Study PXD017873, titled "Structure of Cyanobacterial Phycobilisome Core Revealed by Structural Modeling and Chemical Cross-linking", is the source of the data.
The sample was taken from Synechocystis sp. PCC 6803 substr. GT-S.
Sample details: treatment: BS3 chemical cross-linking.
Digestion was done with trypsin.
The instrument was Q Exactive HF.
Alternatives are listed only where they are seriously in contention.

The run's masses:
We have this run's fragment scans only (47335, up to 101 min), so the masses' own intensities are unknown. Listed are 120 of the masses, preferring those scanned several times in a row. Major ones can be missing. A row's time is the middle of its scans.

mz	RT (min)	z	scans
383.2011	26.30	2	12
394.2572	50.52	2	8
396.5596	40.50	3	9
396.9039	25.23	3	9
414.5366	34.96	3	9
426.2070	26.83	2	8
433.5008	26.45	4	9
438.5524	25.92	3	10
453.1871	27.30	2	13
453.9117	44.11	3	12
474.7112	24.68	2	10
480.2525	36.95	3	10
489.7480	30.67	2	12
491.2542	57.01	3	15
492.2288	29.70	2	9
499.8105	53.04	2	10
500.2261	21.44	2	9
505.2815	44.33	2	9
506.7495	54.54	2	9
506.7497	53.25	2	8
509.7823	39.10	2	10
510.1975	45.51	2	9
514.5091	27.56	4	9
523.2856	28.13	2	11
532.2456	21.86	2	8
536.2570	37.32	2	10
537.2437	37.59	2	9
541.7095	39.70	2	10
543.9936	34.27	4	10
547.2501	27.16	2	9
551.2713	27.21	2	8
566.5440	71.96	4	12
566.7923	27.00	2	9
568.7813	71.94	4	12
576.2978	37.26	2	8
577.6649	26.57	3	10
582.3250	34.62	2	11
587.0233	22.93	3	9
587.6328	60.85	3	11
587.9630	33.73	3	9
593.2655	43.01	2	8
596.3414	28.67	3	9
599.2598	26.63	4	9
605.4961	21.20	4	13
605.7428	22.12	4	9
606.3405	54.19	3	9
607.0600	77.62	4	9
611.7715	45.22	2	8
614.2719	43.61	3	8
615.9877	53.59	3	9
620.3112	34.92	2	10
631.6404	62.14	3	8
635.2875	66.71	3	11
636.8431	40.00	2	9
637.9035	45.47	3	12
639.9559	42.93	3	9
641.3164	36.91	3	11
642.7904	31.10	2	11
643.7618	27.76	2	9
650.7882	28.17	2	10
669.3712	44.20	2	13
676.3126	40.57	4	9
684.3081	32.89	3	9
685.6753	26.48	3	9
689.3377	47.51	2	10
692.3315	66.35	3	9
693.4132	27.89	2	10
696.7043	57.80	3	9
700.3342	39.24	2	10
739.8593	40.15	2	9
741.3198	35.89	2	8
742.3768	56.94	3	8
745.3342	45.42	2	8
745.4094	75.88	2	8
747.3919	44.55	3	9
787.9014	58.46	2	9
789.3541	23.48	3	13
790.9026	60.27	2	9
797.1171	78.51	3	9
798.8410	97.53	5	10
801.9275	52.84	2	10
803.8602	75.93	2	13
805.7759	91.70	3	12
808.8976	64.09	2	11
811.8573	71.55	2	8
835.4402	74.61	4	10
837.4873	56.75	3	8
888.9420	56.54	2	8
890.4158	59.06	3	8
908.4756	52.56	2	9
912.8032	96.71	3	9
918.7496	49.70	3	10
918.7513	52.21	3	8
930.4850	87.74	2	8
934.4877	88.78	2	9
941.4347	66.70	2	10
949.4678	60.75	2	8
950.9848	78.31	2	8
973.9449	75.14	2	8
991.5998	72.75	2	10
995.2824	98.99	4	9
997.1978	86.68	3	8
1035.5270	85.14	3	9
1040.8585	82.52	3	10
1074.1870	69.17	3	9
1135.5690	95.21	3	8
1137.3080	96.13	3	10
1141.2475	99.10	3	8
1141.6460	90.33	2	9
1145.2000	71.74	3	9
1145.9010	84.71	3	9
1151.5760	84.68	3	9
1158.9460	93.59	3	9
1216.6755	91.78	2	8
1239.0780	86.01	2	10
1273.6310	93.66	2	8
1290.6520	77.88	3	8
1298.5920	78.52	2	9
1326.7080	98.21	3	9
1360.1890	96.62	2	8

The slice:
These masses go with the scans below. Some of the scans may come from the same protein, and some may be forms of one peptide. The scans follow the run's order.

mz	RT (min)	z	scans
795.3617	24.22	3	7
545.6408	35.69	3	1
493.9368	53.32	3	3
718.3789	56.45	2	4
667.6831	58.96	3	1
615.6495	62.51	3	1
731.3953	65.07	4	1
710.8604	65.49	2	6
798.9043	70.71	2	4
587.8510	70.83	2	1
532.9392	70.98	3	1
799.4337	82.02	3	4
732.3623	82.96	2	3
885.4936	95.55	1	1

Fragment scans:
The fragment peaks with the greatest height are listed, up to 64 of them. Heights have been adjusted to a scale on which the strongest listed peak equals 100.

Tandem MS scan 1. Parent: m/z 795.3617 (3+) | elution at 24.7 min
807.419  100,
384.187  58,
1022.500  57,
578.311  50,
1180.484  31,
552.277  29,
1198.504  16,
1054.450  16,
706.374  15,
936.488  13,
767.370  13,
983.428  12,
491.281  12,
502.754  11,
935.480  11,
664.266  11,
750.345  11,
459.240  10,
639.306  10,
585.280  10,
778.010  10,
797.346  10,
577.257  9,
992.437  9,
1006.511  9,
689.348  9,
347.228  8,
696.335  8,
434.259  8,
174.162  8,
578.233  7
Assigned peaks: none
Sequence: unassigned

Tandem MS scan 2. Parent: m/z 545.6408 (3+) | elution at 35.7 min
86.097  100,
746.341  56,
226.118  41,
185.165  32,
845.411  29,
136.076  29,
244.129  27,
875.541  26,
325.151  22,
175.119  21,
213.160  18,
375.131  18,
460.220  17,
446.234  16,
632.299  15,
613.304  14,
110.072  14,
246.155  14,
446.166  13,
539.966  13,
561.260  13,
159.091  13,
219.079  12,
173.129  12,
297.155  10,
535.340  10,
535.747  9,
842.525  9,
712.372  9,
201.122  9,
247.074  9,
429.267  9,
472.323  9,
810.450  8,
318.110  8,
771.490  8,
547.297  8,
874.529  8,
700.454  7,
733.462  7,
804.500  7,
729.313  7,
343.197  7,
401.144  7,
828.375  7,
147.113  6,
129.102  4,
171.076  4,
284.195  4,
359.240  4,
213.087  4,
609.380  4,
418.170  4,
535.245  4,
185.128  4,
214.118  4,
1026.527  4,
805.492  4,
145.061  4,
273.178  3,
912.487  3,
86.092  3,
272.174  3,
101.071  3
Assigned peaks: 86.097: Imm-L/I, 175.119: y1, 613.304: b6, 110.072: Imm-H, 246.155: y2, 539.966: p-NH3(3+), 712.372: b7, 472.323: y4, 810.450: y7, 359.240: y3, 609.380: y5, 1026.527: b10, 912.487: b9
Sequence: RVNGGEVLSNHIIAR
Reliability: high, 98%

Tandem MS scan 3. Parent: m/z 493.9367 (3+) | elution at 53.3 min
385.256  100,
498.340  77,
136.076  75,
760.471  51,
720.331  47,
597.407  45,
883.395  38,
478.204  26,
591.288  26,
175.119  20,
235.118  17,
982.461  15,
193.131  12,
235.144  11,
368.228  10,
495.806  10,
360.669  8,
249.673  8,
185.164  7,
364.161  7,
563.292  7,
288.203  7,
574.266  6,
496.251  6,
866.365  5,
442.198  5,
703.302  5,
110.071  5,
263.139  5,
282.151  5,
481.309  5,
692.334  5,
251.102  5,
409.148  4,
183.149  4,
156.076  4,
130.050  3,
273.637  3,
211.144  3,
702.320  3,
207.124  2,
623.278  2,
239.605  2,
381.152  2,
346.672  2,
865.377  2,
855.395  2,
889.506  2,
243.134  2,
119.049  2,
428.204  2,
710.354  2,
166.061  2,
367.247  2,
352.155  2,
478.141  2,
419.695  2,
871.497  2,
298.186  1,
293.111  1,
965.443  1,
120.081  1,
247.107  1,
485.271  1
Assigned peaks: 385.256: y3, 498.340: y4, 136.076: Imm-Y, 760.471: y6, 720.331: b6, 597.407: y5, 883.395: b7, 478.204: b4, 591.288: b5, 175.119: y1, 235.118: b2, 982.461: b8, 193.131: y3(2+), 235.144: int(YV-CO), 368.228: y3-NH3, 360.669: b6(2+), 249.673: y4(2+), 364.161: b3, 563.292: a5, 288.203: y2, 574.266: b5-NH3, 866.365: b7-NH3, 442.198: b7(2+), 703.302: b6-NH3, 110.071: Imm-H, 263.139: int(YV), 481.309: y4-NH3, 692.334: a6, 183.149: int(LP-CO), 211.144: int(LP), 702.320: b6-H2O, 207.124: a2, 239.605: b4(2+), 381.152: int(HEN), 865.377: b7-H2O, 855.395: a7, 889.506: y7, 243.134: int(LE), 367.247: y3-H2O, 352.155: b6-NH3(2+), 871.497: y7-H2O, 293.111: int(EY), 965.443: b8-NH3
Sequence: PHENLEYVLPIR
Reliability: high, 99%

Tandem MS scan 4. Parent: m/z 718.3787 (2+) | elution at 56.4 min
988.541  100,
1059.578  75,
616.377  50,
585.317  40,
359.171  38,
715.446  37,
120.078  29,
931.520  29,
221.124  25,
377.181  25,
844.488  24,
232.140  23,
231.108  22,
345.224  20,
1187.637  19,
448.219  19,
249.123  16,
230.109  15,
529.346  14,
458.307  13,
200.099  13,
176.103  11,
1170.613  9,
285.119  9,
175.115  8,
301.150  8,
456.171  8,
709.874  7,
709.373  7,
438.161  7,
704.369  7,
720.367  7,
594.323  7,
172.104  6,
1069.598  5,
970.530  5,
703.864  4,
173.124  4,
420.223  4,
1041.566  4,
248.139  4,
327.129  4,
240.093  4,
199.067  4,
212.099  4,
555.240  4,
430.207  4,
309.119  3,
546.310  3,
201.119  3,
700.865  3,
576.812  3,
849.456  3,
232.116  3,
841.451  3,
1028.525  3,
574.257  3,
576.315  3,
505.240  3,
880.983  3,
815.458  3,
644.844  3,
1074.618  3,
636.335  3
Assigned peaks: none
Sequence: no confident match

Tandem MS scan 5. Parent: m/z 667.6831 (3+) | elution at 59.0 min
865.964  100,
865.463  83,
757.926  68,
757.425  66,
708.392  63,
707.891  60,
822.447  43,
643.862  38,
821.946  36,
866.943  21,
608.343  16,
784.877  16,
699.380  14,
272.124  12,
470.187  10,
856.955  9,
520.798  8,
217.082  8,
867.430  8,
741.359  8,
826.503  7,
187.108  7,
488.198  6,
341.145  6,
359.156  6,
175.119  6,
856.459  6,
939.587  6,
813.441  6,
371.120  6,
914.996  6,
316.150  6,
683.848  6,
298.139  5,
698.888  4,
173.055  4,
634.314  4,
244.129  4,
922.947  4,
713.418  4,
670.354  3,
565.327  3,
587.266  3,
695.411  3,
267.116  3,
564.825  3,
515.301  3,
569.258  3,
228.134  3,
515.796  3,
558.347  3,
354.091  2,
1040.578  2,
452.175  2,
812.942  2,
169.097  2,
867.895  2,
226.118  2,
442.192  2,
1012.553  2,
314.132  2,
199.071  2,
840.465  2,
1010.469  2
Assigned peaks: 865.964: y16(2+) M+1, 865.463: y16(2+), 757.926: y14(2+) M+1, 757.425: y14(2+), 708.392: y13(2+) M+1, 707.891: y13(2+), 822.447: y15(2+) M+1, 643.862: y12(2+), 821.946: y15(2+), 608.343: y11(2+), 699.380: y13-NH3(2+), 272.124: b3, 470.187: b5-H2O, 856.955: y16-NH3(2+), 217.082: int(SE), 187.108: int(VS), 488.198: b5, 341.145: b4-H2O, 359.156: b4, 175.119: y1, 856.459: y16-H2O(2+), 813.441: y15-NH3(2+), 914.996: y17(2+), 316.150: int(VSE), 298.139: int(VSE-H2O), 698.888: y13-H2O(2+), 173.055: b2, 244.129: a3, 565.327: y10(2+) M+1, 587.266: b6, 564.825: y10(2+), 569.258: b6-H2O, 228.134: int(VQ), 558.347: y4, 812.942: y15-H2O(2+), 169.097: int(VS-H2O), 1012.553: y9-NH3, 199.071: int(SE-H2O), 840.465: y7-NH3
Sequence: GDVSEVQASVTAGIENIRR
Reliability: high, 99%

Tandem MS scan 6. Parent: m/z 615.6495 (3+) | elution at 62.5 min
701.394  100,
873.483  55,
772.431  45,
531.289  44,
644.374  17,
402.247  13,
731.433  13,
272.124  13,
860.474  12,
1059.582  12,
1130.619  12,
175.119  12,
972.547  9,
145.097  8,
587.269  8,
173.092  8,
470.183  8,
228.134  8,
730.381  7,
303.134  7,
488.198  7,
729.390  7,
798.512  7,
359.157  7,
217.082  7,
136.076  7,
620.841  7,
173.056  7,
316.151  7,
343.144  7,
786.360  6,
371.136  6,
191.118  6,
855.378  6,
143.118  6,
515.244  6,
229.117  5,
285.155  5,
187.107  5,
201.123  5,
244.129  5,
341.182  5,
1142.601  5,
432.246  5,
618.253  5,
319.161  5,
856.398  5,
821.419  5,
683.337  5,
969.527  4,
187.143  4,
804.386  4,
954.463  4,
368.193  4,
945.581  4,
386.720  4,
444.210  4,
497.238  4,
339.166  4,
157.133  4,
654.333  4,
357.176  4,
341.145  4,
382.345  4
Against scan 5, this peptide measures about 156.10 Da lighter. Shared peaks include that scan's b2, b3, b4, b5, b6 and y1. Moved by the same mass: that scan's y4 to 402.247 (y3 here).
Assigned peaks: 701.394: y6, 873.483: y8, 772.431: y7, 531.289: y4, 644.374: y5, 402.247: y3, 272.124: b3, 1059.582: y10, 1130.619: y11, 175.119: y1, 972.547: y9, 145.097: int(TA-CO), 587.269: b6, 173.092: int(TA), 228.134: int(VQ), 488.198: b5, 359.157: b4, 217.082: int(SE), 620.841: y12-H2O(2+), 173.056: b2, 316.151: int(VSE), 786.360: b8, 855.378: b9-H2O, 229.117: int(EV), 187.107: int(VS), 201.123: int(VT), 244.129: a3, 386.720: y7(2+), 444.210: int(SEVQ), 339.166: int(EVQ-H2O), 357.176: int(EVQ), 341.145: b4-H2O
Sequence: GDVSEVQASVTAGIENIR
Reliability: high, 99%

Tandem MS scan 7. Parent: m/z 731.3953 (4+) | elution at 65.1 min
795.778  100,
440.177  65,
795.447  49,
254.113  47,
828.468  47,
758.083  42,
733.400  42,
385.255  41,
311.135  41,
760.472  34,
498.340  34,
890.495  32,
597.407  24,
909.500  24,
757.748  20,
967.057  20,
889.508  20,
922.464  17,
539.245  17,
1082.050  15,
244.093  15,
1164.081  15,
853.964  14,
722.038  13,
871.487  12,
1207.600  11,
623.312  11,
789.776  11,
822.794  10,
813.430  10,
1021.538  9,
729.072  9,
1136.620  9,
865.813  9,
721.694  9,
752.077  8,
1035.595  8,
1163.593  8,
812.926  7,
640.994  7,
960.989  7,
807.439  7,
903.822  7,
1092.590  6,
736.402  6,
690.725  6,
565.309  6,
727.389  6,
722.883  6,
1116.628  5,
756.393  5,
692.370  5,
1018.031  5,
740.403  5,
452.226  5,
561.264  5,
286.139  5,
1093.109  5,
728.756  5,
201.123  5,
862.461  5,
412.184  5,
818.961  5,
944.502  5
Compared with scan 3, this peptide measures about 1442.76 Da heavier. Shared peaks include scan 3's y3, y4, y5, y6 and y7. Moved by the same mass, divided by the ion's charge: that scan's b4(2+) to 960.989 (b18(2+) here), b6(2+) to 1082.050 (b20(2+) here), b7(2+) to 1163.593 (b21(2+) here).
Assigned peaks: 795.778: y20(3+) M+1, 440.177: b5, 795.447: y20(3+), 254.113: b3, 828.468: y21(3+), 758.083: y19(3+) M+1, 385.255: y3, 311.135: b4, 760.472: y6, 498.340: y4, 890.495: y23(3+), 597.407: y5, 909.500: y24(3+), 757.748: y19(3+), 967.057: y16(2+), 889.508: y7, 539.245: b6, 1082.050: b20(2+), 244.093: int(EN), 853.964: y14(2+), 871.487: y22(3+), 721.694: b20(3+), 1035.595: y17(2+), 1163.593: b21(2+), 640.994: b18(3+), 960.989: b18(2+), 1092.590: y18(2+), 690.725: y17(3+), 1116.628: y9, 740.403: y12(2+), 452.226: int(LSNH), 286.139: int(GEV), 201.123: int(LS), 412.184: a5
Sequence: VN[Ammonia-loss]GGEVLSNHIIARPHENLEYVLPIR
Reliability: medium, 65%
Alternative assignments: something unlisted (very low, 35%)

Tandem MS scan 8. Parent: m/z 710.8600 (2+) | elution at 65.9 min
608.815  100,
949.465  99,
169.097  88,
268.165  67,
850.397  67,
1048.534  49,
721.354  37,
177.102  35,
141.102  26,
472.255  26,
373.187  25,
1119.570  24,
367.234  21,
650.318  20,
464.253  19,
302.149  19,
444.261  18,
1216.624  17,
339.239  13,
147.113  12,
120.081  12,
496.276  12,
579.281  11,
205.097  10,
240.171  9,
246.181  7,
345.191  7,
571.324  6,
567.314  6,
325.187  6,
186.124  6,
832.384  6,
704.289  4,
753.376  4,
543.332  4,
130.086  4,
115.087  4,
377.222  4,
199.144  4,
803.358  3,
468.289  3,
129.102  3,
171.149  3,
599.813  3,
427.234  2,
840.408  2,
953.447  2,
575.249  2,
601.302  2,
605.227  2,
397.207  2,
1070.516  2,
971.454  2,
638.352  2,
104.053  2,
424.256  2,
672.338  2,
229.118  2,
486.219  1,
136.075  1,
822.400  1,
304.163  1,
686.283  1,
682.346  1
Assigned peaks: 608.815: y12(2+), 949.465: y9, 169.097: int(PA), 268.165: int(PAV), 850.397: y8, 1048.534: y10, 721.354: y7, 177.102: a2, 141.102: int(PA-CO), 472.255: b5, 373.187: b4, 1119.570: y11, 367.234: int(PAVV), 650.318: y6, 464.253: y4, 302.149: b3, 444.261: a5, 1216.624: y12, 147.113: y1, 120.081: Imm-F, 496.276: int(PAVVE), 579.281: y5, 205.097: b2, 246.181: y2, 345.191: a4, 571.324: b6, 567.314: int(PAVVEA), 832.384: y8-H2O, 543.332: a6, 130.086: y1-NH3, 377.222: y3, 199.144: int(VV), 129.102: y1-H2O, 171.149: int(VV-CO), 599.813: y12-H2O(2+), 104.053: Imm-M, 229.118: int(VE), 682.346: y13(2+)
Sequence: GFPAVVEAADSMVK
Reliability: high, 99%

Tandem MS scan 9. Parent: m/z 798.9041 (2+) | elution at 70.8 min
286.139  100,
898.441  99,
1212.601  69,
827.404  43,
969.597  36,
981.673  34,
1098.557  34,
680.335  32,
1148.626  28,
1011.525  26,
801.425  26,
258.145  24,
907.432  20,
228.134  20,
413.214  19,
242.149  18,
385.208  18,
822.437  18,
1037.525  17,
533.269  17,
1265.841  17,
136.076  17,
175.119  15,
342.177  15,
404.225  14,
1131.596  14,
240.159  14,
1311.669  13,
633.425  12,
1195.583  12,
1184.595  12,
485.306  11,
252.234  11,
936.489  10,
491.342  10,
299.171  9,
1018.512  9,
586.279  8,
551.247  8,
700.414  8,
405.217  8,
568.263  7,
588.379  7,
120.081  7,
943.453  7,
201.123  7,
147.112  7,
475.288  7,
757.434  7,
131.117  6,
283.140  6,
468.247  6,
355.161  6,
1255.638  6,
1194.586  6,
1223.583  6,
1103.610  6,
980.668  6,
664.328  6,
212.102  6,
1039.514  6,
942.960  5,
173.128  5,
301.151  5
Assigned peaks: 286.139: b3, 898.441: y7, 1212.601: y10, 827.404: y6, 1098.557: y9, 680.335: y5, 1011.525: y8, 258.145: a3, 385.208: b4, 533.269: y4, 175.119: y1, 404.225: y3, 1311.669: y11, 1195.583: y10-NH3, 586.279: b6, 120.081: Imm-F, 201.123: int(SI), 283.140: int(VNS-H2O), 1194.586: y10-H2O, 173.128: int(SI-CO), 301.151: int(VNS)
Sequence: DGLVNSIAFFETQR
Reliability: high, 99%

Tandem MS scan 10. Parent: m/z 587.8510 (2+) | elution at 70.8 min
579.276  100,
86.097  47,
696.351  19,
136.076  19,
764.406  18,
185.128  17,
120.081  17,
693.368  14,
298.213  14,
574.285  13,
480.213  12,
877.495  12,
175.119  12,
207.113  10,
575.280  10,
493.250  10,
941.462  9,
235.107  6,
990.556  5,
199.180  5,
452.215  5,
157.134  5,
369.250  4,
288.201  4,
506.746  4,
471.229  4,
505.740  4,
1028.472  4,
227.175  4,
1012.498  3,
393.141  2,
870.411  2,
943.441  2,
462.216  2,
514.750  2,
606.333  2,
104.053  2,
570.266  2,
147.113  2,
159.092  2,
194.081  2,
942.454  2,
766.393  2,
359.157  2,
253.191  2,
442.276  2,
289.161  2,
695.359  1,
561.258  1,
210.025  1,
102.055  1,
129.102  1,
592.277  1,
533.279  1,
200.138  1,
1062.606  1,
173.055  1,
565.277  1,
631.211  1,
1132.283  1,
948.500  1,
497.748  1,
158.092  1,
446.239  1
Assigned peaks: 86.097: Imm-L/I, 764.406: y8, 185.128: b2, 120.081: Imm-F, 693.368: y7, 298.213: b3, 877.495: y9, 175.119: y1, 493.250: y5, 157.134: a2, 369.250: int(AILA), 606.333: y6, 289.161: y3, 158.092: y1-NH3
Sequence: IAILASLGFGGR
Reliability: high, 99%

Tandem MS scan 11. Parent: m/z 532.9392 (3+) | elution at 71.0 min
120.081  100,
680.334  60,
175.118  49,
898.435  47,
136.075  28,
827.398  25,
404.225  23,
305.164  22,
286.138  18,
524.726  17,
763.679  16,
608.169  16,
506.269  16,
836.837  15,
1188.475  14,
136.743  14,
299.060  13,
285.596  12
Same neutral mass as scan 9, in a different charge state and at about the same time. The peaks in common include scan 9's b3, y1, y3, y5, y6 and y7.
Assigned peaks: 120.081: Imm-F, 680.334: y5, 175.118: y1, 898.435: y7, 827.398: y6, 404.225: y3, 286.138: b3, 506.269: y8(2+)
Sequence: DGLVNSIAFFETQR
Reliability: high, 99%

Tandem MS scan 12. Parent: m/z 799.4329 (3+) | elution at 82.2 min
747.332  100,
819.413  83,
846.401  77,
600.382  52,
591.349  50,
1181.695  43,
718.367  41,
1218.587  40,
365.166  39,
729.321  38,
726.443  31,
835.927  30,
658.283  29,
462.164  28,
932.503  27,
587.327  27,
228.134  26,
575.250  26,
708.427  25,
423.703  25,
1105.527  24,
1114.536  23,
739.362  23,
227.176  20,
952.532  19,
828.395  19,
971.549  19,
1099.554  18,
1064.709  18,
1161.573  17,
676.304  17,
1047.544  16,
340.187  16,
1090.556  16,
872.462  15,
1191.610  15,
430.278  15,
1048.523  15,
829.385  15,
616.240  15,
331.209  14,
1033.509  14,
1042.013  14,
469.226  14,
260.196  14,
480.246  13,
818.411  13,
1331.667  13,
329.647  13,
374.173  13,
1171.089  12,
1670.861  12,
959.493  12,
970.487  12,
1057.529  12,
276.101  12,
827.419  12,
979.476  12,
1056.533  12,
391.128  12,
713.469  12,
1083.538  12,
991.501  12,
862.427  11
Assigned peaks: 819.413: y7, 718.367: y6, 1218.587: y11, 726.443: b7, 835.927: y15(2+), 932.503: y8, 587.327: y5, 708.427: b7-H2O, 227.176: b2, 952.532: b9, 1161.573: y10, 1047.544: y9, 340.187: int(PEI), 1331.667: y12, 1670.861: y15, 827.419: y15-NH3(2+), 991.501: y18-H2O(2+)
Sequence: LLIGETVPEILGNDLTMNQGIR
Reliability: high, 99%

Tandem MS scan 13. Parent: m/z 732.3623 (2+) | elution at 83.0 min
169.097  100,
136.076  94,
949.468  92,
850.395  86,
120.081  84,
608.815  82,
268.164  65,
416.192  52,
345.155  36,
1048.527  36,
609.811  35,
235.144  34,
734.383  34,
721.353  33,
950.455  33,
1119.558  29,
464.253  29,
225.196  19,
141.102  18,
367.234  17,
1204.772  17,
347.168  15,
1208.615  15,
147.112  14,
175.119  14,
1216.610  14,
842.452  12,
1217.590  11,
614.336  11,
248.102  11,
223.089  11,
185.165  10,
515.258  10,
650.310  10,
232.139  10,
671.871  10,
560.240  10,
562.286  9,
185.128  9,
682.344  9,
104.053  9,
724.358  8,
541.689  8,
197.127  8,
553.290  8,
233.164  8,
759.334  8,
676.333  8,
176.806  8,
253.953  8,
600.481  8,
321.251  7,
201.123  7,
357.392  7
Relative to scan 8, the neutral mass is about 43.00 Da heavier. Recurring here: that scan's y7, y8, y9, y10, y11, y12, y12(2+) and y13(2+). Moved by the same mass: that scan's b2 to 248.102, b3 to 345.155, b4 to 416.192, b5 to 515.258, b6 to 614.336.
Assigned peaks: 169.097: int(PA), 949.468: y9, 850.395: y8, 120.081: Imm-F, 608.815: y12(2+), 268.164: int(PAV), 416.192: b4, 345.155: b3, 1048.527: y10, 721.353: y7, 1119.558: y11, 464.253: y4, 141.102: int(PA-CO), 367.234: int(PAVV), 147.112: y1, 1216.610: y12, 614.336: b6, 248.102: b2, 515.258: b5, 650.310: y6, 682.344: y13(2+), 104.053: Imm-M
Sequence: [Carbamyl]-GFPAVVEAADSMVK
Reliability: fairly high, 85%
Alternative assignments: something unlisted (very low, 15%)

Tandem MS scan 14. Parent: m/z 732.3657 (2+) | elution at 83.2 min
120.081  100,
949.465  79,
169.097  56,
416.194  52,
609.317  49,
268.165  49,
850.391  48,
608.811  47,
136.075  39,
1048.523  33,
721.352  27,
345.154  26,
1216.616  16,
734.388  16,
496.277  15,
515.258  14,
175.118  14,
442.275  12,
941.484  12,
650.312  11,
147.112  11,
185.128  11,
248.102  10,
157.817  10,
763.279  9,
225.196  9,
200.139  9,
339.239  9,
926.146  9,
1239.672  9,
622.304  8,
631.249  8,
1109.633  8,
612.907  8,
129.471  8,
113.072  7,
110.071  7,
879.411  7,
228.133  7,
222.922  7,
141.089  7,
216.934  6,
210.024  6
The same precursor as scan 13 and at about the same time. The peaks in common include that scan's y1, y6, y7, y8, y9, y10, y12 and y12(2+).
Assigned peaks: 120.081: Imm-F, 949.465: y9, 169.097: int(PA), 416.194: b4, 609.317: y12(2+) M+1, 268.165: int(PAV), 850.391: y8, 608.811: y12(2+), 1048.523: y10, 721.352: y7, 345.154: b3, 1216.616: y12, 496.277: int(PAVVE), 515.258: b5, 650.312: y6, 147.112: y1, 248.102: b2
Sequence: [Carbamyl]-GFPAVVEAADSMVK
Reliability: fairly high, 85%
Alternative assignments: something unlisted (very low, 15%)

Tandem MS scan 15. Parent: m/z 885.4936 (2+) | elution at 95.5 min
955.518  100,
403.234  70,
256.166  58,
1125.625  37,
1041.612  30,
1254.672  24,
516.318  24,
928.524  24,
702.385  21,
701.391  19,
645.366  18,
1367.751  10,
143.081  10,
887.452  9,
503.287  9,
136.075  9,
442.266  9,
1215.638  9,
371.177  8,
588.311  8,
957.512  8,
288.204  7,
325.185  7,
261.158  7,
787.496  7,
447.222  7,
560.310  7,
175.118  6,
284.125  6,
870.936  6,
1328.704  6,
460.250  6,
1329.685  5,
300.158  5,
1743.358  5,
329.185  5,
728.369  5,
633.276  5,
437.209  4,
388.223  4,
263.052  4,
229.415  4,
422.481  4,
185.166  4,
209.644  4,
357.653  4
Assigned peaks: 955.518: y8, 403.234: b3, 256.166: b2, 1125.625: y10, 1254.672: y11, 516.318: b4, 702.385: b6, 645.366: b5, 1367.751: y12, 143.081: b1, 503.287: y4, 325.185: int(LPN), 261.158: int(LF), 447.222: int(FLEG), 300.158: int(LEG)
Sequence: [Carbamyl]-VLFLEGLPNLQNLEK
Reliability: fairly high, 90%

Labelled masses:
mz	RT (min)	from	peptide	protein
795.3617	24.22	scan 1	unlabelled	-
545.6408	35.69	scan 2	RVNGGEVLSNHIIAR	ccmK1
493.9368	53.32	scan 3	PHENLEYVLPIR	ccmK1 (or a close relative)
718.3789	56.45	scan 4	unlabelled	-
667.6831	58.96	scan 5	GDVSEVQASVTAGIENIRR	ccmK1
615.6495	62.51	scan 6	GDVSEVQASVTAGIENIR	ccmK1
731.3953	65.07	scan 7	VN[Ammonia-loss]GGEVLSNHIIARPHENLEYVLPIR (uncertain)	ccmK1, if the peptide is right
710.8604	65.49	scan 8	GFPAVVEAADSMVK	ccmK1 (or a close relative)
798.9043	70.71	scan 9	DGLVNSIAFFETQR	bfrB
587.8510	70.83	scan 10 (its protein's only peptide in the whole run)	IAILASLGFGGR	hom (rests on one peptide)
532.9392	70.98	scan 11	DGLVNSIAFFETQR	bfrB
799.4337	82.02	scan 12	LLIGETVPEILGNDLTMNQGIR	bfrB
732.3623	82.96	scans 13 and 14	[Carbamyl]-GFPAVVEAADSMVK	ccmK1 (or a close relative)
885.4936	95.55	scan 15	[Carbamyl]-VLFLEGLPNLQNLEK	bfrB

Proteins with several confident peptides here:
- Scans 2, 3, 5, 6, 8, 13 and 14: 5 peptides of Carboxysome shell protein CcmK1 (ccmK1, P72760). These scans cover residues 12-25 and 48-92 of its 111 residues. 2 of the peptides could also come from a close relative. Scan 7 may belong here too.
- Scans 9, 11, 12 and 15: 3 peptides of Bacterioferritin BfrB (bfrB, P73287). These scans cover residues 62-112 of its 157 residues.